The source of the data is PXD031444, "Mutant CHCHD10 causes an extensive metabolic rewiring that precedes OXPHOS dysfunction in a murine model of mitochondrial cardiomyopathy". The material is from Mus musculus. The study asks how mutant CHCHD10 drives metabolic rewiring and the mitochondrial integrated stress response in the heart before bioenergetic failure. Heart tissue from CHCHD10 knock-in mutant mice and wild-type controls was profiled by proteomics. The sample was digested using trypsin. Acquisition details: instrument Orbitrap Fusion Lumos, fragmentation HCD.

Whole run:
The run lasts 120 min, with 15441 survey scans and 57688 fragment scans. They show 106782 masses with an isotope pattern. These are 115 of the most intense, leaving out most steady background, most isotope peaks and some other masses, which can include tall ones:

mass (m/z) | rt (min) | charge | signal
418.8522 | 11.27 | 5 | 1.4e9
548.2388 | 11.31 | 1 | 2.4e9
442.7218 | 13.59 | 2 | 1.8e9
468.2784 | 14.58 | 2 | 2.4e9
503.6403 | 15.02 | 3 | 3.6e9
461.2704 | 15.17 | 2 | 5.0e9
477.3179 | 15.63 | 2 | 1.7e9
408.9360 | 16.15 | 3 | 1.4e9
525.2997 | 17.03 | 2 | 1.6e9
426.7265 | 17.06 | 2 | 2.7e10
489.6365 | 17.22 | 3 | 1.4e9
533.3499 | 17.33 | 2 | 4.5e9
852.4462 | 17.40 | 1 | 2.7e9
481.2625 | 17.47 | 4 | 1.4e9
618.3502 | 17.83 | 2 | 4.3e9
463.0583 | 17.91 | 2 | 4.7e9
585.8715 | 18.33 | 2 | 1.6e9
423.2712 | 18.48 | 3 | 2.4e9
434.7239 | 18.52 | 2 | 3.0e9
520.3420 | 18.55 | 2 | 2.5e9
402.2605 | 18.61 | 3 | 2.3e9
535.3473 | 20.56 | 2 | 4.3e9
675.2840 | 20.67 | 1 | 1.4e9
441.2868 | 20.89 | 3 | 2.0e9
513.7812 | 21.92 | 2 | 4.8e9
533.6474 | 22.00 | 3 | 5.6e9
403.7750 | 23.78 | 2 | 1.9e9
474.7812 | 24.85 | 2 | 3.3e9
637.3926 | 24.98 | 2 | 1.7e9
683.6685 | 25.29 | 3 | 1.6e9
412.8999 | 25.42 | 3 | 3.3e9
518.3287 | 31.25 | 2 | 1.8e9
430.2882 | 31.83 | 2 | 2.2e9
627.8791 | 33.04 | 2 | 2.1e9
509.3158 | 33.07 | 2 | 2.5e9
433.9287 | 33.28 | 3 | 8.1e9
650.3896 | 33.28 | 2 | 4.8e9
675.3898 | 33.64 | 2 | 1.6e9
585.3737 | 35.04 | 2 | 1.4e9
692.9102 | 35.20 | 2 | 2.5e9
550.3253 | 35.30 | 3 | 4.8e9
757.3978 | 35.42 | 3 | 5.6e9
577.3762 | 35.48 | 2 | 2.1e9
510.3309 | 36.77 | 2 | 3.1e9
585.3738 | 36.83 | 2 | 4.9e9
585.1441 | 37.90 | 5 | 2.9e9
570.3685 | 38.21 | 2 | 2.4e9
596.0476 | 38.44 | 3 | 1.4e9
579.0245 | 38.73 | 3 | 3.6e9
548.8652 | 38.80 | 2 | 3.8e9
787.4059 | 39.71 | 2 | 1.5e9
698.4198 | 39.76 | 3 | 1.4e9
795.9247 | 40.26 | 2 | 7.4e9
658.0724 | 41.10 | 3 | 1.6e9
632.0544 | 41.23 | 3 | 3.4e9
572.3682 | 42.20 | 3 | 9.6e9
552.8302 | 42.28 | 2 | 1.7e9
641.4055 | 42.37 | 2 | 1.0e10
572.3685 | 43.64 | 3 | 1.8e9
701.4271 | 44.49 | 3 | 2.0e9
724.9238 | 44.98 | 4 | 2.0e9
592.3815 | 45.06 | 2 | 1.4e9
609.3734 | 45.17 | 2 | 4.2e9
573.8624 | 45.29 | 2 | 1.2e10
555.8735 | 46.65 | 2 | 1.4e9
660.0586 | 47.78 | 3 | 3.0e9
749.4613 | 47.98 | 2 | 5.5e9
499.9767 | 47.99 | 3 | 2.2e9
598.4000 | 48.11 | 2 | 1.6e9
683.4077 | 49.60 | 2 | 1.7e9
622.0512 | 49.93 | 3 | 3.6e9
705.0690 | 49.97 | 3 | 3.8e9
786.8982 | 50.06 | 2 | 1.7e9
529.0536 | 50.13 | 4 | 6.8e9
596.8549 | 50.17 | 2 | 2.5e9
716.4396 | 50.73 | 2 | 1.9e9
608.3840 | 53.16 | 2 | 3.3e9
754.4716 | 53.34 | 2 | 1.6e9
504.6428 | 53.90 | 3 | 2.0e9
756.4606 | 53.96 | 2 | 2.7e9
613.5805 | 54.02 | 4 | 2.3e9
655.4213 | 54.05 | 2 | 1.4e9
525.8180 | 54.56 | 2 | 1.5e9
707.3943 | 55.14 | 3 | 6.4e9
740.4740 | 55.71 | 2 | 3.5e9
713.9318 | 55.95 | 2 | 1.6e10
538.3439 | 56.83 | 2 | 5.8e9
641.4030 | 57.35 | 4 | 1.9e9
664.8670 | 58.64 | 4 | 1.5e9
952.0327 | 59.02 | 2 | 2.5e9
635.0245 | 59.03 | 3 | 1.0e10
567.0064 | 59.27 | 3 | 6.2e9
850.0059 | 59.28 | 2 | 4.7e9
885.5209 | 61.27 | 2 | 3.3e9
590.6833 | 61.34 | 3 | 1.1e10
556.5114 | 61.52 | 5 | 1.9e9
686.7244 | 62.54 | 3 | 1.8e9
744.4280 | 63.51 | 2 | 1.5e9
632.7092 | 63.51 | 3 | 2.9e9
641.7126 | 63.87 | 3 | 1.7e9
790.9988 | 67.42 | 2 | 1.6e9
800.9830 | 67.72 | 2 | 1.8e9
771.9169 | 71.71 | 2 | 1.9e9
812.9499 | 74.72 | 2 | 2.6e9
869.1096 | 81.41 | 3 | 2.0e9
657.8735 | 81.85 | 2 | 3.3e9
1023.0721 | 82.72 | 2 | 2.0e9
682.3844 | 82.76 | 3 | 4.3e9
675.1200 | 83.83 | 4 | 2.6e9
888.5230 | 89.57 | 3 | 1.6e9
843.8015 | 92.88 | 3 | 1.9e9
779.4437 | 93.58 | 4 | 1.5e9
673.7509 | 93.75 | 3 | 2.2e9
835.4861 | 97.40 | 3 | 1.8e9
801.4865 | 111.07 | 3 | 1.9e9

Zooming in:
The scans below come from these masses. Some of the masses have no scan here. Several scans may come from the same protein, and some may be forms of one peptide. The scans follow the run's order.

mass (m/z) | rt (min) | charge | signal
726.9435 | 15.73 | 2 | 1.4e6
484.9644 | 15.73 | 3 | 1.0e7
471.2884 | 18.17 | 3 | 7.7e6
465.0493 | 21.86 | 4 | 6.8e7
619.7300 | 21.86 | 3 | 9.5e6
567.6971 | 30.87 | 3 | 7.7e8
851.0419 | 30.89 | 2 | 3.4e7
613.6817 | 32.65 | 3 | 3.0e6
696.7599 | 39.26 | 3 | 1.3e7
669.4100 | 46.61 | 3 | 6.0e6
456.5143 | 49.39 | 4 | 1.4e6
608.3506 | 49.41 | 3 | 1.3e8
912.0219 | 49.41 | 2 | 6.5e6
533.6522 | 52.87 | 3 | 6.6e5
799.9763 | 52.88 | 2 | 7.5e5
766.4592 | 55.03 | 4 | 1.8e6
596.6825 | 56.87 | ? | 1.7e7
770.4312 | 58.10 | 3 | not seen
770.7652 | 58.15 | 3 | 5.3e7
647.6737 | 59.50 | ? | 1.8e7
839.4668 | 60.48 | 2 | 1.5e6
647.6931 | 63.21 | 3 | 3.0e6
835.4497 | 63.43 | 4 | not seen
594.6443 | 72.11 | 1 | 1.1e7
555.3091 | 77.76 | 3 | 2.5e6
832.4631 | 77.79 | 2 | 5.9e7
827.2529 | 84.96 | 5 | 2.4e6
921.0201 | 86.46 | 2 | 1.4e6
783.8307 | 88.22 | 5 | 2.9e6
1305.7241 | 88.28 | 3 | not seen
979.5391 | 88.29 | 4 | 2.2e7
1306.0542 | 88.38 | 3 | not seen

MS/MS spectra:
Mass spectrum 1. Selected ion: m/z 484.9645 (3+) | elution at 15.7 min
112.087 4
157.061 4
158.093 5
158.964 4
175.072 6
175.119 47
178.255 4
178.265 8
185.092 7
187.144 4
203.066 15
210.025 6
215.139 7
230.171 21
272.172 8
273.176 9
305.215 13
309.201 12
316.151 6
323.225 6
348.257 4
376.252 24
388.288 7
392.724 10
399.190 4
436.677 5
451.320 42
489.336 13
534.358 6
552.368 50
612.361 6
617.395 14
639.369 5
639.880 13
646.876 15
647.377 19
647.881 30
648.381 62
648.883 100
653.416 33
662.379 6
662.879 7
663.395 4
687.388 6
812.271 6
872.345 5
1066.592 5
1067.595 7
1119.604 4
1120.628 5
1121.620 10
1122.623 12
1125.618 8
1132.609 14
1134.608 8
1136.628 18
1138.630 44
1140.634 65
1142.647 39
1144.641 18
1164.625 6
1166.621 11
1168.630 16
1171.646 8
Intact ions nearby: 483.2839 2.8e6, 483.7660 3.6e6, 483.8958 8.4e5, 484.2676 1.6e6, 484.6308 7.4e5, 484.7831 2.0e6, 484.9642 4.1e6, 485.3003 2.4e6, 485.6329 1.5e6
Fragment assignments: 175.119 = y1 +R | 376.252 = b1 +[+304.2071]-A | 489.336 = b2 +I | 617.395 = b3 +Q | 158.093 = y1-NH3 | 348.257 = a1 | 112.087 = Imm-R-NH3 | 305.215 = whole tag
Leading candidate: [+304.2071]-AIQNK[+304.2071]DR 0.90
Source protein: SERPINE1 mRNA-binding protein 1 (Serbp1, Q9CY58)

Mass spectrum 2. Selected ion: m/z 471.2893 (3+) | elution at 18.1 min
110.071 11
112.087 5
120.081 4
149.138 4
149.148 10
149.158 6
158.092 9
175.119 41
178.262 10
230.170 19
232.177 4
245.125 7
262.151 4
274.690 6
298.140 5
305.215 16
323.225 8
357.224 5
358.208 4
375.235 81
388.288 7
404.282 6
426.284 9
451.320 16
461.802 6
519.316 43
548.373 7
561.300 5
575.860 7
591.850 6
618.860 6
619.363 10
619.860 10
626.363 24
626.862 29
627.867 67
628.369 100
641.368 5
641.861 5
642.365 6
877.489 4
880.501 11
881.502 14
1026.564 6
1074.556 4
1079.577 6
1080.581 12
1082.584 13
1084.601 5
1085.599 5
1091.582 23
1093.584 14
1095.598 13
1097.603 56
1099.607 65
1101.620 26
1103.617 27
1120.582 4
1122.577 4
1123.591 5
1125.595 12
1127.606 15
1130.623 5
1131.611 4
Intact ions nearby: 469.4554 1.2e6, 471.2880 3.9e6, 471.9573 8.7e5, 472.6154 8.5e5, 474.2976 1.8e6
Fragment assignments: 175.119 = y1 +R | 262.151 = y2 +S | 375.235 = y3 +L | 561.300 = y5 +AD | 426.284 = b2^2 +[+304.2071]-NK[+304.2071] | 461.802 = b3^2 +A | 519.316 = b4^2 +D | 575.860 = b5^2 +L | 158.092 = y1-NH3 | 245.125 = y2-NH3 | 357.224 = y3-H2O | 358.208 = y3-NH3 | 112.087 = Imm-R-NH3 | 305.215 = whole tag
Leading candidate: [+304.2071]-NK[+304.2071]ADLSR 0.99
Source protein: Serpin H1 (Serpinh1, P19324)

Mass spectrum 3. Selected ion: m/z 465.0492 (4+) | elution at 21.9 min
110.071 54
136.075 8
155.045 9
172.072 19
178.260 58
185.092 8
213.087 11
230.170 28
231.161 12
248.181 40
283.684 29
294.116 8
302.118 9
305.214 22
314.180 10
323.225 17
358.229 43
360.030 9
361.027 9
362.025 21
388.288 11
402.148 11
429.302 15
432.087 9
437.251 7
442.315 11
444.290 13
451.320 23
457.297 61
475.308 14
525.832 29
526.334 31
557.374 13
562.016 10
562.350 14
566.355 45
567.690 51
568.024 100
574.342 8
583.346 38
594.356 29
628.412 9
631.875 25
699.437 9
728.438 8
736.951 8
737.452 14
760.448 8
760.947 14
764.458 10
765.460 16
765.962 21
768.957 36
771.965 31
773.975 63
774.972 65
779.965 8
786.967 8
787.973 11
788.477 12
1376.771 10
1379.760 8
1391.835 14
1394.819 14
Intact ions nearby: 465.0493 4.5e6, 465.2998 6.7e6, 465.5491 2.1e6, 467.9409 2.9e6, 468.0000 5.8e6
Fragment assignments: 451.320 = y1 +K[+304.2071] | 442.315 = y2^2 +K[+304.2071] | 231.161 = b1^2 +[+304.2071]-R | 323.225 = b3^2 +IA | 562.350 = y4-H2O^2 | 557.374 = b2-NH3 | 628.412 = b3-NH3 | 699.437 = b4-NH3 | 305.214 = whole tag
Leading candidate: [+304.2071]-RIAAEEK[+304.2071]K[+304.2071] 0.90
Source protein: ATP synthase F(0) complex subunit e, mitochondrial (Atp5me, Q06185)

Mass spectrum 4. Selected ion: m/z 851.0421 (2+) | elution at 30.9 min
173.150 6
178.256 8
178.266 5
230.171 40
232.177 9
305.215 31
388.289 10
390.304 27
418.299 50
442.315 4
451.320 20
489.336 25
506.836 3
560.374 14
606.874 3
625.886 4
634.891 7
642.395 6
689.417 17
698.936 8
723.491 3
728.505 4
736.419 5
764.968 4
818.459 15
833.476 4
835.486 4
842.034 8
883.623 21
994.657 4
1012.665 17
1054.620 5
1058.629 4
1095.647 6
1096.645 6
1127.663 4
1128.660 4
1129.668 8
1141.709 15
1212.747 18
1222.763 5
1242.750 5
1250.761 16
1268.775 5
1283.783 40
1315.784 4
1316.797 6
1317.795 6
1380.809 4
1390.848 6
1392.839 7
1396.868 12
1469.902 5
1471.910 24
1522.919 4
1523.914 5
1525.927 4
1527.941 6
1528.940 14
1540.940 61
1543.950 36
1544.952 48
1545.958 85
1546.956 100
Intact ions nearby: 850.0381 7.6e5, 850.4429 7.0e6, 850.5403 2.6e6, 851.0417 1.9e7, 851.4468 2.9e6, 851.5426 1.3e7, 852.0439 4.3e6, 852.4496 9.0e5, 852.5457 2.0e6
Fragment assignments: 451.320 = y1 +K[+304.2071] | 883.623 = y2 +K[+304.2071] | 1012.665 = y3 +E | 1141.709 = y4 +E | 1212.747 = y5 +A | 606.874 = y5^2 | 1283.783 = y6 +A | 642.395 = y6^2 | 418.299 = b1 +[+304.2071]-I | 489.336 = b2 +A | 560.374 = b3 +A | 689.417 = b4 +E | 818.459 = b5 +E | 1250.761 = b6 +K[+304.2071] | 625.886 = b6^2 | 994.657 = y3-H2O | 390.304 = a1 | 1222.763 = a6 | 842.034 = precursor-H2O^2 | 305.215 = whole tag
Leading candidate: [+304.2071]-IAAEEK[+304.2071]K[+304.2071] 0.99
Source protein: ATP synthase F(0) complex subunit e, mitochondrial (Atp5me, Q06185)

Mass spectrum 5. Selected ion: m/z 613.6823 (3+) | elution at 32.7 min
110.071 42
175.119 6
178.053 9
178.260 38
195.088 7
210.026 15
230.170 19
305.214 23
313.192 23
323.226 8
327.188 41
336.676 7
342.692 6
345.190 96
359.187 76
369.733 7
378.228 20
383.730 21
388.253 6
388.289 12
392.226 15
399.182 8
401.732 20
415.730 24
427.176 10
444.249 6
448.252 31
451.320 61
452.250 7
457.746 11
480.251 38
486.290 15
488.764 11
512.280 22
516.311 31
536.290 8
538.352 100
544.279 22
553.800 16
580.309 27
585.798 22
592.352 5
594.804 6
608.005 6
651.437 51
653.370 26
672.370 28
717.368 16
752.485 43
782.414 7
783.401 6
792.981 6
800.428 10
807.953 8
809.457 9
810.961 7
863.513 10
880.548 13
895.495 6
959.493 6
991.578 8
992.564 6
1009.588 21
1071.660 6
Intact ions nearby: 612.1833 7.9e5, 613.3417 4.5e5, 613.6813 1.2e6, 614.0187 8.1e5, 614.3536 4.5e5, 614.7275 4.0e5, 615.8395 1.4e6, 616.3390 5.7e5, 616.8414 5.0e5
Fragment assignments: 451.320 = y1 +K[+304.2071] | 538.352 = y2 +S | 651.437 = y3 +L | 752.485 = y4 +T | 880.548 = y5 +Q | 1009.588 = y6 +E | 452.250 = b1 +[+304.2071]-M[+15.9949] | 580.309 = b2 +Q | 717.368 = b3 +H | 359.187 = b3^2 | 415.730 = b4^2 +L | 959.493 = b5 +E | 480.251 = b5^2 | 544.279 = b6^2 +Q | 594.804 = b7^2 +T | 863.513 = y5-NH3 | 991.578 = y6-H2O | 992.564 = y6-NH3 | 516.311 = b2-CH4SO | 653.370 = b3-CH4SO | 895.495 = b5-CH4SO | 585.798 = b7-H2O^2 | 592.352 = precursor-CH4SO^3 | 608.005 = precursor-NH3^3 | 110.071 = Imm-H | 305.214 = whole tag
Leading candidate: [+304.2071]-M[+15.9949]QHLEQTLSK[+304.2071] 0.99
Source protein: Alpha-1-antitrypsin 1-1 (Serpina1a, P07758) (or a close relative)

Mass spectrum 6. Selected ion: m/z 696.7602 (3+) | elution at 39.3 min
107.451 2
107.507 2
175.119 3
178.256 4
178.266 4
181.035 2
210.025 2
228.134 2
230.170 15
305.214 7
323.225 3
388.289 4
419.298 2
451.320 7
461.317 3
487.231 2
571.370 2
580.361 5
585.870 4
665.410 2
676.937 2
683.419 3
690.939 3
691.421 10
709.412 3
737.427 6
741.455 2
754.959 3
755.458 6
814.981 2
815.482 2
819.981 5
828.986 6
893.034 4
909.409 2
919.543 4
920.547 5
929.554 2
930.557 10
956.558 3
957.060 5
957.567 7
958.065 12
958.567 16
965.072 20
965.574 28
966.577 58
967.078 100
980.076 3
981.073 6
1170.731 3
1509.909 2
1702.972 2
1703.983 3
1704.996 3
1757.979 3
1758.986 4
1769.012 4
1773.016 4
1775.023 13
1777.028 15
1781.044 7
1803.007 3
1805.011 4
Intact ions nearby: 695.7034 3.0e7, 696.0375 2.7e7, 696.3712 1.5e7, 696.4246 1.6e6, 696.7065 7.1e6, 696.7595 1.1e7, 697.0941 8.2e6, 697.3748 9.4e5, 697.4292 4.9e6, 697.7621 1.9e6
Fragment assignments: 451.320 = y1 +K[+304.2071] | 580.361 = y2 +E | 709.412 = y3 +E | 919.543 = y5 +PL | 461.317 = b1 +[+304.2071]-R | 737.427 = b3 +FE | 754.959 = b7^2 | 305.214 = whole tag
Leading candidate: [+304.2071]-RFEK[+304.2071]PLEEK[+304.2071] 0.90
Source protein: SERPINE1 mRNA-binding protein 1 (Serbp1, Q9CY58)

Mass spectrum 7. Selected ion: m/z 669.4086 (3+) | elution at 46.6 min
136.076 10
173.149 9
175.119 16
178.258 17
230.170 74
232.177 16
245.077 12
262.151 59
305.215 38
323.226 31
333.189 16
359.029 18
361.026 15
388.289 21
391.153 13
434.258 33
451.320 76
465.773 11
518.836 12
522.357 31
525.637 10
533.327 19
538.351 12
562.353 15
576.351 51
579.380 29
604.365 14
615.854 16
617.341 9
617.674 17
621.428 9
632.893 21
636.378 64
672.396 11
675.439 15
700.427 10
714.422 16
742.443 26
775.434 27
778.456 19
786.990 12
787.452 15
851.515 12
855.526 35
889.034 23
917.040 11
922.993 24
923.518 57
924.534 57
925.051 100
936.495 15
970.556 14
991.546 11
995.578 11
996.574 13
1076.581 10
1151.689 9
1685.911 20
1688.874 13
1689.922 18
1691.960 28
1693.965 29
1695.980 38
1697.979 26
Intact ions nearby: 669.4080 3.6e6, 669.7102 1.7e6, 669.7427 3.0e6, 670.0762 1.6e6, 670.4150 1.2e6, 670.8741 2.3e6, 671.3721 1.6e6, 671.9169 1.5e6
Fragment assignments: 451.320 = y1 +K[+304.2071] | 579.380 = y2 +Q | 742.443 = y3 +Y | 855.526 = y4 +L | 970.556 = y5 +D | 786.990 = y8^2 +VAK[+304.2071] | 434.258 = b1 +[+304.2071]-E | 533.327 = b2 +V | 604.365 = b3 +A | 518.836 = b4^2 +K[+304.2071] | 1151.689 = b5 +D | 576.351 = b5^2 | 632.893 = b6^2 +L | 714.422 = b7^2 +Y | 778.456 = b8^2 +Q | 562.353 = y2-NH3 | 136.076 = Imm-Y | 305.215 = whole tag
Leading candidate: [+304.2071]-EVAK[+304.2071]DLYQK[+304.2071] 0.99
Source protein: Apolipoprotein C-II (Apoc2, Q05020)

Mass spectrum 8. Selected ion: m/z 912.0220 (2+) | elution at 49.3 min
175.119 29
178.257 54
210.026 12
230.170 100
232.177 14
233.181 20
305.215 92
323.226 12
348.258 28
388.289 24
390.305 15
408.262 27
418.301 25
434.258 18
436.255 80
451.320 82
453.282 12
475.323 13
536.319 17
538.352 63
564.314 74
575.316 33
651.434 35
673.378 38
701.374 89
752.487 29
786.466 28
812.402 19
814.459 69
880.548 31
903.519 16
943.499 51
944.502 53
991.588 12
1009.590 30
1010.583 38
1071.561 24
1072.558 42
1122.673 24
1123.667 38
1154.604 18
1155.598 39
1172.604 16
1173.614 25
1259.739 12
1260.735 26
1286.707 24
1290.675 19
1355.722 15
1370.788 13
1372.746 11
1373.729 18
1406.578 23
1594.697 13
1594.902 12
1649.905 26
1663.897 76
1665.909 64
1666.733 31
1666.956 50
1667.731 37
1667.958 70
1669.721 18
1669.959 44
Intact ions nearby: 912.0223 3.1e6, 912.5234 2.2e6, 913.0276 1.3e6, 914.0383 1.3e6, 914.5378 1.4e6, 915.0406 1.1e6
Compared with scan 5, the neutral mass is about 16.00 Da lighter. Shared peaks include scan 5's y1, y2, y3, y4, y5 and y6. Moved by the same mass: scan 5's b1 to 436.255, b2 to 564.314, b3 to 701.374, b5 to 943.499.
Fragment assignments: 451.320 = y1 +K[+304.2071] | 538.352 = y2 +S | 651.434 = y3 +L | 752.487 = y4 +T | 880.548 = y5 +Q | 1009.590 = y6 +E | 1122.673 = y7 +L | 1259.739 = y8 +H | 436.255 = b1 +[+304.2071]-M | 564.314 = b2 +Q | 701.374 = b3 +H | 814.459 = b4 +L | 943.499 = b5 +E | 1071.561 = b6 +Q | 1172.604 = b7 +T | 991.588 = y6-H2O | 1154.604 = b7-H2O | 1155.598 = b7-NH3 | 408.262 = a1 | 536.319 = a2 | 673.378 = a3 | 786.466 = a4 | 903.519 = precursor-NH3^2 | 305.215 = whole tag | 944.502 = b5 13C
Leading candidate: [+304.2071]-MQHLEQTLSK[+304.2071] 0.99
Source protein: Alpha-1-antitrypsin 1-1 (Serpina1a, P07758) (or a close relative)

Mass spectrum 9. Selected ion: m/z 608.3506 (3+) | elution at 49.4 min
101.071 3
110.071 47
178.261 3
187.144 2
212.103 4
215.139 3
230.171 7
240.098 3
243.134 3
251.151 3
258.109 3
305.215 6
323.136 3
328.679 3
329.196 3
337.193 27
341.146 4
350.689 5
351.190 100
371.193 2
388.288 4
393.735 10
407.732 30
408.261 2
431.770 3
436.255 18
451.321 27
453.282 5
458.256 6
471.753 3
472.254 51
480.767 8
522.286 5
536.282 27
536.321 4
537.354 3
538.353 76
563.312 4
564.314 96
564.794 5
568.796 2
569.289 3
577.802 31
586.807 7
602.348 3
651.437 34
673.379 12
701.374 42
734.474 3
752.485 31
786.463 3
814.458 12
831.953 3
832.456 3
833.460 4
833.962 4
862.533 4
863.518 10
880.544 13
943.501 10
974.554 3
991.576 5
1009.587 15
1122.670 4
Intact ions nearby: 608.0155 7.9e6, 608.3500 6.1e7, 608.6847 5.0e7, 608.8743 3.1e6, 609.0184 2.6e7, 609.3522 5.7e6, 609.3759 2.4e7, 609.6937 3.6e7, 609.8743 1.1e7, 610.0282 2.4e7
Same neutral mass as scan 8, in a different charge state and at about the same time. Shared peaks include that scan's b5, y1, y2, y3, y4, y5, y6 and y7.
Fragment assignments: 451.321 = y1 +K[+304.2071] | 538.353 = y2 +S | 651.437 = y3 +L | 752.485 = y4 +T | 880.544 = y5 +Q | 1009.587 = y6 +E | 1122.670 = y7 +L | 436.255 = b1 +[+304.2071]-M | 564.314 = b2 +Q | 701.374 = b3 +H | 351.190 = b3^2 | 814.458 = b4 +L | 407.732 = b4^2 | 943.501 = b5 +E | 472.254 = b5^2 | 536.282 = b6^2 +Q | 586.807 = b7^2 +T | 734.474 = y4-H2O | 862.533 = y5-H2O | 863.518 = y5-NH3 | 431.770 = y5-H2O^2 | 991.576 = y6-H2O | 577.802 = b7-H2O^2 | 408.261 = a1 | 536.321 = a2 | 673.379 = a3 | 786.463 = a4 | 602.348 = precursor-H2O^3 | 187.144 = internal TL-CO | 215.139 = internal TL | 240.098 = internal EQ-H2O | 243.134 = internal LE | 251.151 = internal HL | 258.109 = internal EQ | 371.193 = internal LEQ | 101.071 = Imm-Q | 110.071 = Imm-H | 305.215 = whole tag
Leading candidate: [+304.2071]-MQHLEQTLSK[+304.2071] 0.99
Source protein: Alpha-1-antitrypsin 1-1 (Serpina1a, P07758) (or a close relative)

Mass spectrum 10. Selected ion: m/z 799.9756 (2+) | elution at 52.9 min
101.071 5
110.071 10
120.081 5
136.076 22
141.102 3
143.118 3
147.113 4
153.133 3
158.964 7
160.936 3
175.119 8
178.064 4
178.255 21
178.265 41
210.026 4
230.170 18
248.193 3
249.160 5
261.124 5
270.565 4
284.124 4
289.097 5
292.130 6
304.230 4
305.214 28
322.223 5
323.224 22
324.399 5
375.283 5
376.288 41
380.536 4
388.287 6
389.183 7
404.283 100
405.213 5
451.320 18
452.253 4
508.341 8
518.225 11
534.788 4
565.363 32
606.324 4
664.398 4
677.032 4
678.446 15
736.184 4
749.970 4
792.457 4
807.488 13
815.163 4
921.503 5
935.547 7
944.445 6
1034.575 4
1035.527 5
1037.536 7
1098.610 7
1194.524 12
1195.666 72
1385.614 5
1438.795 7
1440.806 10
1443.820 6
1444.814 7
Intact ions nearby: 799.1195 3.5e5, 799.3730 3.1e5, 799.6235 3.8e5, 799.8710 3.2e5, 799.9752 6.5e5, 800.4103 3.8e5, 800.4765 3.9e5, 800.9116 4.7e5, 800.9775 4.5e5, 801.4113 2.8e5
Fragment assignments: 451.320 = y1 +K[+304.2071] | 508.341 = y2 +G | 565.363 = y3 +G | 678.446 = y4 +L | 807.488 = y5 +E | 935.547 = y6 +Q | 1098.610 = y7 +Y | 1195.666 = y8 +P | 404.283 = b1 +[+304.2071]-V | 664.398 = b3 +PY | 792.457 = b4 +Q | 921.503 = b5 +E | 1034.575 = b6 +L | 376.288 = a1 | 261.124 = internal PY | 292.130 = internal YQ | 389.183 = internal PYQ | 518.225 = internal PYQE | 101.071 = Imm-Q | 136.076 = Imm-Y | 305.214 = whole tag
Leading candidate: [+304.2071]-VPYQELGGK[+304.2071] 0.99
Source protein: Synaptotagmin (syt II, Q9JM89)

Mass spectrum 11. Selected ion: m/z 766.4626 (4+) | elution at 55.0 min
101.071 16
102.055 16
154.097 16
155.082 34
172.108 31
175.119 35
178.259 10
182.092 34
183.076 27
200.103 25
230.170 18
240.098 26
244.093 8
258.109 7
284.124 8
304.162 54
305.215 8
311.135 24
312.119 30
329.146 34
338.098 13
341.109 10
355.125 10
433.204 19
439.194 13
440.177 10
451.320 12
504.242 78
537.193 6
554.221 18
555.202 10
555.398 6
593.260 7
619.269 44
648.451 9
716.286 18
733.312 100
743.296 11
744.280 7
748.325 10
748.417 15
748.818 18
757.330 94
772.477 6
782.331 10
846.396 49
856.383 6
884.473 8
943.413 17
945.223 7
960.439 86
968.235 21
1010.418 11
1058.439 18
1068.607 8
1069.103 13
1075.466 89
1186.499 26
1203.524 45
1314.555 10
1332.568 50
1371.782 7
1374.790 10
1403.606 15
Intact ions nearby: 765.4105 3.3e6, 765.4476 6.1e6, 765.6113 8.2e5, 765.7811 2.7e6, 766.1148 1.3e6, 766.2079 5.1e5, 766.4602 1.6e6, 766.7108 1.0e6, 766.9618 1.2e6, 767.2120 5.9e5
Fragment assignments: 451.320 = y1 +K[+304.2071] | 555.398 = y4^2 +LLK[+304.2071] | 648.451 = y6^2 +SV | 772.477 = y13^3 | 748.417 = b4 | 884.473 = b11^2 | 101.071 = Imm-Q | 102.055 = Imm-E | 305.215 = whole tag
Leading candidate: [+304.2071]-SLQDQGSK[+304.2071]AEDSVLLK[+304.2071]K[+304.2071] 0.90
Source protein: Protein Hook homolog 3 (Hook3, Q8BUK6)

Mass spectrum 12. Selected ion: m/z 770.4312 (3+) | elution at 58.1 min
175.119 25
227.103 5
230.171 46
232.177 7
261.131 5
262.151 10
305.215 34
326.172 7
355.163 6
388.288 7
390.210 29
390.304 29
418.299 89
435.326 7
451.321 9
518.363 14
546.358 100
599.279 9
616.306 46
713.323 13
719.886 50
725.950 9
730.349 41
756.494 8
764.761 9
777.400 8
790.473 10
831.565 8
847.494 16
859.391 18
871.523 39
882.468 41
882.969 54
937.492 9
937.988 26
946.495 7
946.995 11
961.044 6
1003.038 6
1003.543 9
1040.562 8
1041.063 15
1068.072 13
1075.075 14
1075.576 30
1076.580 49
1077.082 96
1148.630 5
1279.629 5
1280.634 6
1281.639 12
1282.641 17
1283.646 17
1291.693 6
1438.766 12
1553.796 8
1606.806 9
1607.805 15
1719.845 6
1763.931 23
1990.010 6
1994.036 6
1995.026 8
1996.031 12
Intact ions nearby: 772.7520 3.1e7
Fragment assignments: 175.119 = y1 +R | 262.151 = y2 +S | 390.210 = y3 +Q | 616.306 = y5 +PE | 730.349 = y6 +N | 859.391 = y7 +E | 1291.693 = y8 +K[+304.2071] | 1438.766 = y9 +F | 719.886 = y9^2 | 1553.796 = y10 +D | 777.400 = y10^2 | 1763.931 = y12 +PL | 882.468 = y12^2 | 946.495 = y13^2 +Q | 418.299 = b1 +[+304.2071]-L | 546.358 = b2 +Q | 756.494 = b4 +PL | 871.523 = b5 +D | 725.950 = b7^2 +FK[+304.2071] | 790.473 = b8^2 +E | 847.494 = b9^2 +N | 599.279 = y5-NH3 | 713.323 = y6-NH3 | 937.492 = y13-H2O^2 | 937.988 = y13-NH3^2 | 390.304 = a1 | 518.363 = a2 | 764.761 = precursor-NH3^3 | 227.103 = internal PE | 326.172 = internal PLD | 355.163 = internal PEQ | 305.215 = whole tag | 882.969 = y12^2 13C | 946.995 = y13^2 13C
Leading candidate: [+304.2071]-LQPLDFK[+304.2071]ENPEQSR 0.99
Source protein: Antithrombin-III (Serpinc1, P32261)

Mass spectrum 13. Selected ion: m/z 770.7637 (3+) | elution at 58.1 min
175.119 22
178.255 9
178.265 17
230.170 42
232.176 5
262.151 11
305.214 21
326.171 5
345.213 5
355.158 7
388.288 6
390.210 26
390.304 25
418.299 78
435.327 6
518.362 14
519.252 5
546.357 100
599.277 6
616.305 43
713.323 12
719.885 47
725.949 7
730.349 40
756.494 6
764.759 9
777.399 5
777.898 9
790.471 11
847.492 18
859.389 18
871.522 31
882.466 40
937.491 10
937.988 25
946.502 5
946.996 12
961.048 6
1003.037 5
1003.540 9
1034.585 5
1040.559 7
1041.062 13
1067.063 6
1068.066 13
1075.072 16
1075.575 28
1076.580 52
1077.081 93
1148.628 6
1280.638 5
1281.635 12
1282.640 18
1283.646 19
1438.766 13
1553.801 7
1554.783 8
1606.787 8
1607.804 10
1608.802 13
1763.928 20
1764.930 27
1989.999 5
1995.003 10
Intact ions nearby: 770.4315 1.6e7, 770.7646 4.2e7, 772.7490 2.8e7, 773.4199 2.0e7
Fragment assignments: 175.119 = y1 +R | 262.151 = y2 +S | 390.210 = y3 +Q | 519.252 = y4 +E | 616.305 = y5 +P | 730.349 = y6 +N | 859.389 = y7 +E | 1438.766 = y9 +FK[+304.2071] | 719.885 = y9^2 | 1553.801 = y10 +D | 777.399 = y10^2 | 1763.928 = y12 +PL | 882.466 = y12^2 | 946.502 = y13^2 +Q | 418.299 = b1 +[+304.2071]-L | 546.357 = b2 +Q | 756.494 = b4 +PL | 871.522 = b5 +D | 725.949 = b7^2 +FK[+304.2071] | 790.471 = b8^2 +E | 847.492 = b9^2 +N | 599.277 = y5-NH3 | 713.323 = y6-NH3 | 937.491 = y13-H2O^2 | 937.988 = y13-NH3^2 | 390.304 = a1 | 518.362 = a2 | 764.759 = precursor-NH3^3 | 326.171 = internal PLD | 1034.585 = internal PLDFK[+304.2071]E | 305.214 = whole tag | 777.898 = y10^2 13C | 946.996 = y13^2 13C | 1764.930 = y12 13C
Leading candidate: [+304.2071]-LQPLDFK[+304.2071]ENPEQSR picked at isotope +1 0.99
Source protein: Antithrombin-III (Serpinc1, P32261)

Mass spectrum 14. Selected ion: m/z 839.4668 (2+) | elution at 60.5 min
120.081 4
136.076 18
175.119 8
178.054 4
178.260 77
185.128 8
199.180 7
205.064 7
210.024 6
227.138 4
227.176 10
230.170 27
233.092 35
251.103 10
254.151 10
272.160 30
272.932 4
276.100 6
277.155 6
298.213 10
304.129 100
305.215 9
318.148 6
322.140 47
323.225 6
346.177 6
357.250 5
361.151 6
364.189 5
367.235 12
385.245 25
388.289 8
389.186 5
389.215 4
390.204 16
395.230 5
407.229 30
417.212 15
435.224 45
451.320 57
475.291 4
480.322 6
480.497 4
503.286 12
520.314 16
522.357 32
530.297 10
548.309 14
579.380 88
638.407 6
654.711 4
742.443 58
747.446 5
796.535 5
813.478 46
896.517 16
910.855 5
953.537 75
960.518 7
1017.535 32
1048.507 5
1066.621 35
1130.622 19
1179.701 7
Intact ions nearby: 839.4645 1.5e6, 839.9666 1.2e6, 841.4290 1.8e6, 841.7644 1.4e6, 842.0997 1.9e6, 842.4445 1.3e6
Fragment assignments: 451.320 = y1 +K[+304.2071] | 522.357 = y2 +A | 579.380 = y3 +G | 742.443 = y4 +Y | 813.478 = y5 +A | 960.518 = y6 +M[+15.9949] | 1017.535 = y7 +G | 1130.622 = y8 +I | 251.103 = b2 +YS | 322.140 = b3 +A | 435.224 = b4 +L | 548.309 = b5 +I | 896.517 = y6-CH4SO | 953.537 = y7-CH4SO | 1066.621 = y8-CH4SO | 1179.701 = y9-CH4SO | 233.092 = b2-H2O | 304.129 = b3-H2O | 417.212 = b4-H2O | 530.297 = b5-H2O | 407.229 = a4 | 520.314 = a5 | 185.128 = internal AL | 199.180 = internal LI-CO | 205.064 = internal GM[+15.9949] | 227.176 = internal LI | 254.151 = internal SAL-H2O | 272.160 = internal SAL | 276.100 = internal GM[+15.9949]A | 298.213 = internal ALI | 318.148 = internal IGM[+15.9949] | 385.245 = internal SALI | 389.186 = internal IGM[+15.9949]A | 136.076 = Imm-Y | 305.215 = whole tag
Leading candidate: YSALIIGM[+15.9949]AYGAK[+304.2071] 0.99
Source protein: ATP synthase F(0) complex subunit e, mitochondrial (Atp5me, Q06185)

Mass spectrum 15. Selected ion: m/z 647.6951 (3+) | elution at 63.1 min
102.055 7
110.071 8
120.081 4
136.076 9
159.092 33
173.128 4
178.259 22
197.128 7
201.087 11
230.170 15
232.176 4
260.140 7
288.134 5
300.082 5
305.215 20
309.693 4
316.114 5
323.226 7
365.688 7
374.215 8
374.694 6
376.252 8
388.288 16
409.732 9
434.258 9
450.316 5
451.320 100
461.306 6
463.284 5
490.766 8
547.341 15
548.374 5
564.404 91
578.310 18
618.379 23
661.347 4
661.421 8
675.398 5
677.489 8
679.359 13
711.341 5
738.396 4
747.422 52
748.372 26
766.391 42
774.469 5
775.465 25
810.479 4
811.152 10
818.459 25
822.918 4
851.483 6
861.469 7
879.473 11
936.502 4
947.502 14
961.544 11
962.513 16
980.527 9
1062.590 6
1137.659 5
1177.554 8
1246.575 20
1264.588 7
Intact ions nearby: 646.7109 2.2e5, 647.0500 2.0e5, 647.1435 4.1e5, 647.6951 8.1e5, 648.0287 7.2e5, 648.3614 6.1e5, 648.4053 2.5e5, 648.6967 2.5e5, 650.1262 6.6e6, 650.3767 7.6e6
Fragment assignments: 451.320 = y1 +K[+304.2071] | 564.404 = y2 +L | 677.489 = y3 +I | 434.258 = b1 +[+304.2071]-E | 547.341 = b2 +L | 618.379 = b3 +A | 747.422 = b4 +E | 818.459 = b5 +A | 947.502 = b6 +Q[+0.9840] | 1177.554 = b8 +DD | 1264.588 = b9 +S | 1246.575 = b9-H2O | 201.087 = internal AE | 316.114 = internal AQ[+0.9840]D | 102.055 = Imm-E | 305.215 = whole tag
Leading candidate: [+304.2071]-ELAEAQ[+0.9840]DDSILK[+304.2071] 0.99
Source protein: ATP synthase F(0) complex subunit e, mitochondrial (Atp5me, Q06185)

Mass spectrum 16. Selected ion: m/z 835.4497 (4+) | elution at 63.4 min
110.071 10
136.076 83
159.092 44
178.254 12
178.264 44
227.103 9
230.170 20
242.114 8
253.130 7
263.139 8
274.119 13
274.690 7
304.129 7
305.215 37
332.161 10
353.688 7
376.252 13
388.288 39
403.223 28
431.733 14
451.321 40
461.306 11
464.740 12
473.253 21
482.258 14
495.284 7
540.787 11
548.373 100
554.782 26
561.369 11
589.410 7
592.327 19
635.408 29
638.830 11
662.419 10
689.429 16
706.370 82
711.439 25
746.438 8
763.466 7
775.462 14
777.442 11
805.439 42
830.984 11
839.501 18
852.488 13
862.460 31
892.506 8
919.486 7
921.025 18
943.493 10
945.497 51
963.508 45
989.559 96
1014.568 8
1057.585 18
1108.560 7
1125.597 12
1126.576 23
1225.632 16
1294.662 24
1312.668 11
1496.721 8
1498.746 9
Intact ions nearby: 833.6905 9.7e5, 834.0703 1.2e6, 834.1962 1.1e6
Fragment assignments: 451.321 = y1 +K[+304.2071] | 548.373 = y2 +P | 274.690 = y2^2 | 635.408 = y3 +S | 763.466 = y4 +Q | 892.506 = y5 +E | 989.559 = y6 +P | 495.284 = y6^2 | 711.439 = y7^2 +K[+304.2071] | 775.462 = y8^2 +Q | 839.501 = y9^2 +Q | 921.025 = y10^2 +Y | 1057.585 = y12^2 +SW | 376.252 = b1 +[+304.2071]-A | 592.327 = b3 +SE | 706.370 = b4 +N | 805.439 = b5 +V | 862.460 = b6 +G | 963.508 = b7 +T | 1126.576 = b8 +Y | 1225.632 = b9 +V | 1312.668 = b10 +S | 1498.746 = b11 +W | 746.438 = y4-NH3 | 830.984 = y9-NH3^2 | 945.497 = b7-H2O | 1108.560 = b8-H2O | 1294.662 = b10-H2O | 777.442 = a5 | 227.103 = internal PE | 263.139 = internal YV | 274.119 = internal SW | 561.369 = internal QK[+304.2071] | 689.429 = internal QQK[+304.2071] | 852.488 = internal YQQK[+304.2071] | 136.076 = Imm-Y | 159.092 = Imm-W | 305.215 = whole tag
Leading candidate: [+304.2071]-ASENVGTYVSWYQQK[+304.2071]PEQSPK[+304.2071] 0.99
Source protein: Immunoglobulin kappa chain variable 6-29 (Igkv6-29, A0A0G2JEI6)

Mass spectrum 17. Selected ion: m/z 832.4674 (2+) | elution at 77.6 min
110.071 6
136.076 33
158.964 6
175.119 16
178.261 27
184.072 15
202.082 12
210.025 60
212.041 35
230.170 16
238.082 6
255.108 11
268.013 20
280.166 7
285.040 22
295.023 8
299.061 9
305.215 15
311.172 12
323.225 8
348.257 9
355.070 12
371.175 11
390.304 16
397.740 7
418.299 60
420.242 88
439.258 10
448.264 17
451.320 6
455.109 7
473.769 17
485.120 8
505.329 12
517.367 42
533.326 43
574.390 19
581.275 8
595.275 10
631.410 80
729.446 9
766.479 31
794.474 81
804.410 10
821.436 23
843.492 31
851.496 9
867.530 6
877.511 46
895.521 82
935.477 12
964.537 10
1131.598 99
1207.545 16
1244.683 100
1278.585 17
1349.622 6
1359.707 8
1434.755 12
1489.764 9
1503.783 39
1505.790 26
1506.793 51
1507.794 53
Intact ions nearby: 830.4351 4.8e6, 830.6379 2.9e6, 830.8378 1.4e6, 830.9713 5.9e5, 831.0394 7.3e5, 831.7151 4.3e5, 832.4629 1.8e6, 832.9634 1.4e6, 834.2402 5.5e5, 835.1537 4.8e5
Fragment assignments: 175.119 = y1 +R | 821.436 = y6 | 935.477 = y7 +N | 1131.598 = y9 +PV | 1244.683 = y10 +I | 420.242 = b1 +[+304.2071]-D | 533.326 = b2 +I | 729.446 = b4 +PV | 843.492 = b5 +N | 804.410 = y6-NH3 | 505.329 = a2 | 311.172 = internal PVN | 371.175 = internal PLC[+57.0215] | 136.076 = Imm-Y | 305.215 = whole tag
Leading candidate: [+304.2071]-DIPVNPLC[+57.0215]IYR 0.90
Source protein: Antithrombin-III (Serpinc1, P32261)

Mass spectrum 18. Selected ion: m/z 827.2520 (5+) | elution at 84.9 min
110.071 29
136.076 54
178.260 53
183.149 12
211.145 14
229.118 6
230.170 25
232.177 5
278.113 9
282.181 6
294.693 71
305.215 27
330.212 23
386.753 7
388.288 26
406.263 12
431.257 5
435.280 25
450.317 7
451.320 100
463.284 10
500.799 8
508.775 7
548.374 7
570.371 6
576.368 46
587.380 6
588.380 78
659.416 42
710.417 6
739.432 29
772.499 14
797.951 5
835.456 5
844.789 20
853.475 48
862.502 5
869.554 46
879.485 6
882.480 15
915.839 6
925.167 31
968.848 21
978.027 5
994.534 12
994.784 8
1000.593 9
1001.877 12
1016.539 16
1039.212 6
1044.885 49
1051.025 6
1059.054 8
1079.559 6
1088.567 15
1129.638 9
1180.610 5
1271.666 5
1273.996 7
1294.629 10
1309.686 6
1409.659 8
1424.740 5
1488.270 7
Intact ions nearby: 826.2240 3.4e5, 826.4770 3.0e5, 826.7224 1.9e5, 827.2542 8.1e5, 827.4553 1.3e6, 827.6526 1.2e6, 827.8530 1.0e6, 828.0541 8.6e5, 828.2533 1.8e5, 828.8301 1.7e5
Fragment assignments: 451.320 = y1 +K[+304.2071] | 588.380 = y2 +H | 294.693 = y2^2 | 659.416 = y3 +A | 330.212 = y3^2 | 772.499 = y4 +L | 386.753 = y4^2 | 869.554 = y5 +P | 435.280 = y5^2 | 1000.593 = y6 +M | 500.799 = y6^2 | 1129.638 = y7 +E | 406.263 = b1 +[+304.2071]-T | 463.284 = b2 +G | 576.368 = b3 +L | 739.432 = b4 +Y | 853.475 = b5 +N | 1016.539 = b6 +Y | 1294.629 = b8 +YD | 1409.659 = b9 +D | 844.789 = b13^3 | 882.480 = b14^3 +L | 925.167 = b15^3 +Q | 968.848 = b16^3 +M | 1001.877 = b17^3 +V | 1044.885 = b18^3 +E | 1088.567 = b19^3 +M | 570.371 = y2-H2O | 548.374 = a3 | 183.149 = internal PL-CO | 211.145 = internal PL | 229.118 = internal VE | 278.113 = internal YN | 282.181 = internal PLA | 110.071 = Imm-H | 136.076 = Imm-Y | 305.215 = whole tag
Leading candidate: [+304.2071]-TGLYNYYDDEK[+304.2071]EK[+304.2071]LQMVEMPLAHK[+304.2071] 0.99
Source protein: Serpin H1 (Serpinh1, P19324)

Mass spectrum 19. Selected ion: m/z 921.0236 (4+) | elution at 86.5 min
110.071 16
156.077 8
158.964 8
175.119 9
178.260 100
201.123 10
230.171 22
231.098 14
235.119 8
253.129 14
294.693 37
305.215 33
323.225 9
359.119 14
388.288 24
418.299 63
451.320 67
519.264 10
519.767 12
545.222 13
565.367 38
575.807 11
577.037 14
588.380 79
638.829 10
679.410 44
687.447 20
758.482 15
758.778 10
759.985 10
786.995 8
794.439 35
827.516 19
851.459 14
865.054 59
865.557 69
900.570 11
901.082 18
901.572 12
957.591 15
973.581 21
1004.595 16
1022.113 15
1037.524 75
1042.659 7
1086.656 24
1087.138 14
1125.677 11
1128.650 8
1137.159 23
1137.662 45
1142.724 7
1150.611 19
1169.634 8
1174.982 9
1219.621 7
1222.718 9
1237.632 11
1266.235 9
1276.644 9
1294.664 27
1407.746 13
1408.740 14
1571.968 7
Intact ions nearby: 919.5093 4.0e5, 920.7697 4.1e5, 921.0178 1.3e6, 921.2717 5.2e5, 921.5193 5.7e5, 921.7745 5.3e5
Fragment assignments: 451.320 = y1 +K[+304.2071] | 588.380 = y2 +H | 294.693 = y2^2 | 687.447 = y3 +V | 758.482 = y4 +A | 973.581 = y6 +SQ | 1086.656 = y7 +L | 759.985 = y8^2 +K[+304.2071] | 865.054 = y10^2 +PL | 577.037 = y10^3 | 900.570 = y11^2 +A | 957.591 = y12^2 +N | 1022.113 = y13^2 +E | 1137.159 = y15^2 +TE | 418.299 = b1 +[+304.2071]-I | 565.367 = b2 +F | 679.410 = b3 +N | 794.439 = b4 +N[+0.9840] | 851.459 = b5 +G | 1037.524 = b7 +AD | 1150.611 = b8 +L | 1237.632 = b9 +S | 1294.664 = b10 +G | 1407.746 = b11 +I | 1128.650 = y15-NH3^2 | 1219.621 = b9-H2O | 1276.644 = b10-H2O | 201.123 = internal LS | 231.098 = internal TE | 359.119 = internal N[+0.9840]GAD | 110.071 = Imm-H | 305.215 = whole tag | 865.557 = y10^2 13C | 1137.662 = y15^2 13C | 1408.740 = b11 13C
Leading candidate: [+304.2071]-IFNN[+0.9840]GADLSGITEENAPLK[+304.2071]LSQAVHK[+304.2071] picked at isotope +1 0.90
Source protein: Alpha-1-antitrypsin 1-1 (Serpina1a, P07758) (or a close relative)

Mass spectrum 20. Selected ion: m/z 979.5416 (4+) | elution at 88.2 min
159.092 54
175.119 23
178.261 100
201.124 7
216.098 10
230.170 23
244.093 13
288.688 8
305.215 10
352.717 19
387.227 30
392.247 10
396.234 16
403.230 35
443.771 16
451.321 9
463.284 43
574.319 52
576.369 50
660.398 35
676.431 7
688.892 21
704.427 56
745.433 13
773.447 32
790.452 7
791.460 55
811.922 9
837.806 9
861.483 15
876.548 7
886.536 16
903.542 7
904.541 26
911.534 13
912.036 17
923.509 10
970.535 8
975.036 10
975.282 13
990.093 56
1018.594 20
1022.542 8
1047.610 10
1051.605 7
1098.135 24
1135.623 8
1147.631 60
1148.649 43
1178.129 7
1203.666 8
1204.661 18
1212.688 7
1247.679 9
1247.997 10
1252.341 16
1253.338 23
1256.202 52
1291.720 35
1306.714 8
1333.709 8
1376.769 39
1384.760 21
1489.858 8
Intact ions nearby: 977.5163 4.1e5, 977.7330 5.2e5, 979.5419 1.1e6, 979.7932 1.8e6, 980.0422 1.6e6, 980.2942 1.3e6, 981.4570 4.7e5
Fragment assignments: 175.119 = y1 +R | 403.230 = y3 +VE | 1051.605 = y6 +TK[+304.2071]D | 1376.769 = y9 +PEV | 688.892 = y9^2 | 1489.858 = y10 +L | 745.433 = y10^2 | 990.093 = y12^2 +GK[+304.2071] | 660.398 = y12^3 | 1047.610 = y13^2 +D | 1098.135 = y14^2 +T | 1148.649 = y15^2 +T | 1212.688 = y16^2 +Q | 1256.202 = y17^2 +S | 837.806 = y17^3 | 1291.720 = y18^2 +A | 861.483 = y18^3 | 1384.760 = y19^2 +W | 923.509 = y19^3 | 392.247 = b1 +[+304.2071]-S | 463.284 = b2 +A | 576.369 = b3 +L | 704.427 = b4 +Q | 791.460 = b5 +S | 904.541 = b6 +I | 1018.594 = b7 +N | 1147.631 = b8 +E | 1333.709 = b9 +W | 1204.661 = b25^3 | 1247.679 = b26^3 +E | 773.447 = b5-H2O | 886.536 = b6-H2O | 676.431 = a4 | 876.548 = a6 | 975.036 = precursor-H2O^4 | 975.282 = precursor-NH3^4 | 201.124 = internal SI | 216.098 = internal QS | 244.093 = internal NE | 159.092 = Imm-W | 305.215 = whole tag
Leading candidate: [+304.2071]-SALQSINEWASQTTDGK[+304.2071]LPEVTK[+304.2071]DVER 0.99
Source protein: Serpin H1 (Serpinh1, P19324)

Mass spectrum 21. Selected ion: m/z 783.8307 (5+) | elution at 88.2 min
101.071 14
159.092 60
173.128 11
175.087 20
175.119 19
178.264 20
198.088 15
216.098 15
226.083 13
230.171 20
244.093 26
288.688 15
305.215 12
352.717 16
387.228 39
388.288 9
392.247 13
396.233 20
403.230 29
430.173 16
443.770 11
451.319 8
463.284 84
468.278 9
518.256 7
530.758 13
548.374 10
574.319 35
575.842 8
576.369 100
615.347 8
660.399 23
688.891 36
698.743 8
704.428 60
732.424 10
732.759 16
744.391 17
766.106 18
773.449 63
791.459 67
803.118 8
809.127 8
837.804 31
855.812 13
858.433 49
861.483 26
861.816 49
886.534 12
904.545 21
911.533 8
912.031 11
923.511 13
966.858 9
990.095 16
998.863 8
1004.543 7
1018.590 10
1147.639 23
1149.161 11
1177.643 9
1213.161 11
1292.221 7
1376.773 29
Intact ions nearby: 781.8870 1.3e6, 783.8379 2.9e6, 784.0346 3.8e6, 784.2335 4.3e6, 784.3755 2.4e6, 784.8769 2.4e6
The same neutral mass as scan 20, in a different charge state and at about the same time. Shared peaks include that scan's y3, y9, y9^2, y12^2, y12^3, y17^3, y18^3 and y19^3.
Fragment assignments: 175.119 = y1 +R | 403.230 = y3 +VE | 518.256 = y4 +D | 575.842 = y7^2 +VTK[+304.2071] | 1376.773 = y9 +PE | 688.891 = y9^2 | 990.095 = y12^2 +GK[+304.2071]L | 660.399 = y12^3 | 698.743 = y13^3 +D | 732.424 = y14^3 +T | 766.106 = y15^3 +T | 837.804 = y17^3 +SQ | 861.483 = y18^3 +A | 923.511 = y19^3 +W | 1004.543 = y21^3 +NE | 392.247 = b1 +[+304.2071]-S | 463.284 = b2 +A | 576.369 = b3 +L | 704.428 = b4 +Q | 791.459 = b5 +S | 904.545 = b6 +I | 1018.590 = b7 +N | 1147.639 = b8 +E | 773.449 = b5-H2O | 886.534 = b6-H2O | 548.374 = a3 | 198.088 = internal QS-H2O | 216.098 = internal QS | 226.083 = internal NE-H2O | 244.093 = internal NE | 430.173 = internal NEW | 101.071 = Imm-Q | 159.092 = Imm-W | 305.215 = whole tag | 732.759 = y14^3 13C | 861.816 = y18^3 13C
Leading candidate: [+304.2071]-SALQSINEWASQTTDGK[+304.2071]LPEVTK[+304.2071]DVER 0.99
Source protein: Serpin H1 (Serpinh1, P19324)

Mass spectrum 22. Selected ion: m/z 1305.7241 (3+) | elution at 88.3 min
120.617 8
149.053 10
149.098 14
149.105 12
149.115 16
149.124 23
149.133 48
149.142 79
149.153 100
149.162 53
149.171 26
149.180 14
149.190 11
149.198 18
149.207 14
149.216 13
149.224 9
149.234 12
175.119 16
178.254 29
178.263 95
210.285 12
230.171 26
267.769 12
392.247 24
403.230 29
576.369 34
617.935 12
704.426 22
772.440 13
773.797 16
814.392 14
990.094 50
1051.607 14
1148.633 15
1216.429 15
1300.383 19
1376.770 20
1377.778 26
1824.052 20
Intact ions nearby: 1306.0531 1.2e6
The same neutral mass as scan 20, in a different charge state and at about the same time. The peaks in common include scan 20's b1, b3, b4, y1, y3, y6, y9 and y12^2.
Fragment assignments: 175.119 = y1 +R | 403.230 = y3 +VE | 1051.607 = y6 +TK[+304.2071]D | 1376.770 = y9 +PEV | 990.094 = y12^2 +GK[+304.2071]L | 392.247 = b1 +[+304.2071]-S | 576.369 = b3 +AL | 704.426 = b4 +Q | 1377.778 = y9 13C
Leading candidate: [+304.2071]-SALQSINEWASQTTDGK[+304.2071]LPEVTK[+304.2071]DVER 0.90
Source protein: Serpin H1 (Serpinh1, P19324)

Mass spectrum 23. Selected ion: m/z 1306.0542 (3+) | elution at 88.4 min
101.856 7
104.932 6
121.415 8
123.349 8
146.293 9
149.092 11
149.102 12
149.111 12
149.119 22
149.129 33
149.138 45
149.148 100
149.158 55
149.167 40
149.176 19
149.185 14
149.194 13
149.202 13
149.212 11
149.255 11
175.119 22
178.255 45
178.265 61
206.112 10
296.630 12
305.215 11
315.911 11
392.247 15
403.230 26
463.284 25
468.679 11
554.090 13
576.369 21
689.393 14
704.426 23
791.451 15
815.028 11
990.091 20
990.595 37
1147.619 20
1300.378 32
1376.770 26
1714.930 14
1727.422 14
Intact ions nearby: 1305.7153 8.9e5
Fragment assignments: 175.119 = y1 +R | 403.230 = y3 +VE | 1376.770 = y9 | 990.091 = y12^2 +GK[+304.2071]L | 392.247 = b1 +[+304.2071]-S | 463.284 = b2 +A | 576.369 = b3 +L | 704.426 = b4 +Q | 791.451 = b5 +S | 1147.619 = b8 +INE | 305.215 = whole tag | 990.595 = y12^2 13C
Leading candidate: [+304.2071]-SALQSINEWASQTTDGK[+304.2071]LPEVTK[+304.2071]DVER picked at isotope +1 0.90
Source protein: Serpin H1 (Serpinh1, P19324)

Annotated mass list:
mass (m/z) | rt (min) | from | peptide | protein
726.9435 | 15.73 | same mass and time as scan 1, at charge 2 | [+304.2071]-AIQNK[+304.2071]DR | Serbp1
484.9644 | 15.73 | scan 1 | [+304.2071]-AIQNK[+304.2071]DR | Serbp1
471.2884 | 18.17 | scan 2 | [+304.2071]-NK[+304.2071]ADLSR | Serpinh1
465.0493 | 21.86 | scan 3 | [+304.2071]-RIAAEEK[+304.2071]K[+304.2071] | Atp5me
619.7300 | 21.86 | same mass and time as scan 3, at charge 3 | [+304.2071]-RIAAEEK[+304.2071]K[+304.2071] | Atp5me
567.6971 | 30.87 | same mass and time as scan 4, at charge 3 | [+304.2071]-IAAEEK[+304.2071]K[+304.2071] | Atp5me
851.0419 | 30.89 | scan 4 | [+304.2071]-IAAEEK[+304.2071]K[+304.2071] | Atp5me
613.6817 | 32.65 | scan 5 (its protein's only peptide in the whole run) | [+304.2071]-M[+15.9949]QHLEQTLSK[+304.2071] | Serpina1a (or a close relative) (rests on one peptide)
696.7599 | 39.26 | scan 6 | [+304.2071]-RFEK[+304.2071]PLEEK[+304.2071] | Serbp1
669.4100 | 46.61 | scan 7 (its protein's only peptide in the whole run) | [+304.2071]-EVAK[+304.2071]DLYQK[+304.2071] | Apoc2 (rests on one peptide)
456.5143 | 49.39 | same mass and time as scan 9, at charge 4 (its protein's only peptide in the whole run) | [+304.2071]-MQHLEQTLSK[+304.2071] | Serpina1a (or a close relative) (rests on one peptide)
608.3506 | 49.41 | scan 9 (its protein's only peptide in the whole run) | [+304.2071]-MQHLEQTLSK[+304.2071] | Serpina1a (or a close relative) (rests on one peptide)
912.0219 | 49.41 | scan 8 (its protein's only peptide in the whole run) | [+304.2071]-MQHLEQTLSK[+304.2071] | Serpina1a (or a close relative) (rests on one peptide)
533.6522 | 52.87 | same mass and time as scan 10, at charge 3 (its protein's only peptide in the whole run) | [+304.2071]-VPYQELGGK[+304.2071] | syt II (rests on one peptide)
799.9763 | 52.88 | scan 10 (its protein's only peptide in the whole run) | [+304.2071]-VPYQELGGK[+304.2071] | syt II (rests on one peptide)
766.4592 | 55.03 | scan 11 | [+304.2071]-SLQDQGSK[+304.2071]AEDSVLLK[+304.2071]K[+304.2071] | Hook3
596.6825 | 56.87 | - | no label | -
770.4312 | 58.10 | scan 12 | [+304.2071]-LQPLDFK[+304.2071]ENPEQSR | Serpinc1
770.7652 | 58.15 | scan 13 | [+304.2071]-LQPLDFK[+304.2071]ENPEQSR picked at isotope +1 | Serpinc1
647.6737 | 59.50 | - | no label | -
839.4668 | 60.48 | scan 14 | YSALIIGM[+15.9949]AYGAK[+304.2071] | Atp5me
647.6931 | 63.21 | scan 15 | [+304.2071]-ELAEAQ[+0.9840]DDSILK[+304.2071] | Atp5me
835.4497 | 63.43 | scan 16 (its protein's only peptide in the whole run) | [+304.2071]-ASENVGTYVSWYQQK[+304.2071]PEQSPK[+304.2071] | Igkv6-29 (rests on one peptide)
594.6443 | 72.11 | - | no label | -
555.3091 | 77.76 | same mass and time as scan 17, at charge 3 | [+304.2071]-DIPVNPLC[+57.0215]IYR | Serpinc1
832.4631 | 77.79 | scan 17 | [+304.2071]-DIPVNPLC[+57.0215]IYR | Serpinc1
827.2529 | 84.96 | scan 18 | [+304.2071]-TGLYNYYDDEK[+304.2071]EK[+304.2071]LQMVEMPLAHK[+304.2071] | Serpinh1
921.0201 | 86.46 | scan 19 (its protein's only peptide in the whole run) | [+304.2071]-IFNN[+0.9840]GADLSGITEENAPLK[+304.2071]LSQAVHK[+304.2071] picked at isotope +1 | Serpina1a (or a close relative) (rests on one peptide)
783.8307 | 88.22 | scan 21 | [+304.2071]-SALQSINEWASQTTDGK[+304.2071]LPEVTK[+304.2071]DVER | Serpinh1
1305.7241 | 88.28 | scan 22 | [+304.2071]-SALQSINEWASQTTDGK[+304.2071]LPEVTK[+304.2071]DVER | Serpinh1
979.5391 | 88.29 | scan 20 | [+304.2071]-SALQSINEWASQTTDGK[+304.2071]LPEVTK[+304.2071]DVER | Serpinh1
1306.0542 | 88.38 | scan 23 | [+304.2071]-SALQSINEWASQTTDGK[+304.2071]LPEVTK[+304.2071]DVER picked at isotope +1 | Serpinh1

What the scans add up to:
- Scans 1 and 6: 2 peptides of SERPINE1 mRNA-binding protein 1 (Serbp1, Q9CY58). These scans cover residues 137-145 and 294-300 of its 407 residues.
- Scans 2, 18, 20, 21, 22 and 23: 3 peptides of Serpin H1 (Serpinh1, P19324). These scans cover residues 167-193, 239-262 and 332-338 of its 417 residues.
- Scans 3, 4, 14 and 15: 4 peptides of ATP synthase F(0) complex subunit e, mitochondrial (Atp5me, Q06185). These scans cover residues 16-28, 42-49 and 60-71 of its 71 residues.
- Scans 5, 8, 9 and 19: 2 peptides of Alpha-1-antitrypsin 1-1 (Serpina1a, P07758). These scans cover residues 278-287 and 329-354 of its 413 residues. Each could also come from a close relative.
- Scans 12, 13 and 17: 2 peptides of Antithrombin-III (Serpinc1, P32261). These scans cover residues 47-57 and 203-216 of its 465 residues.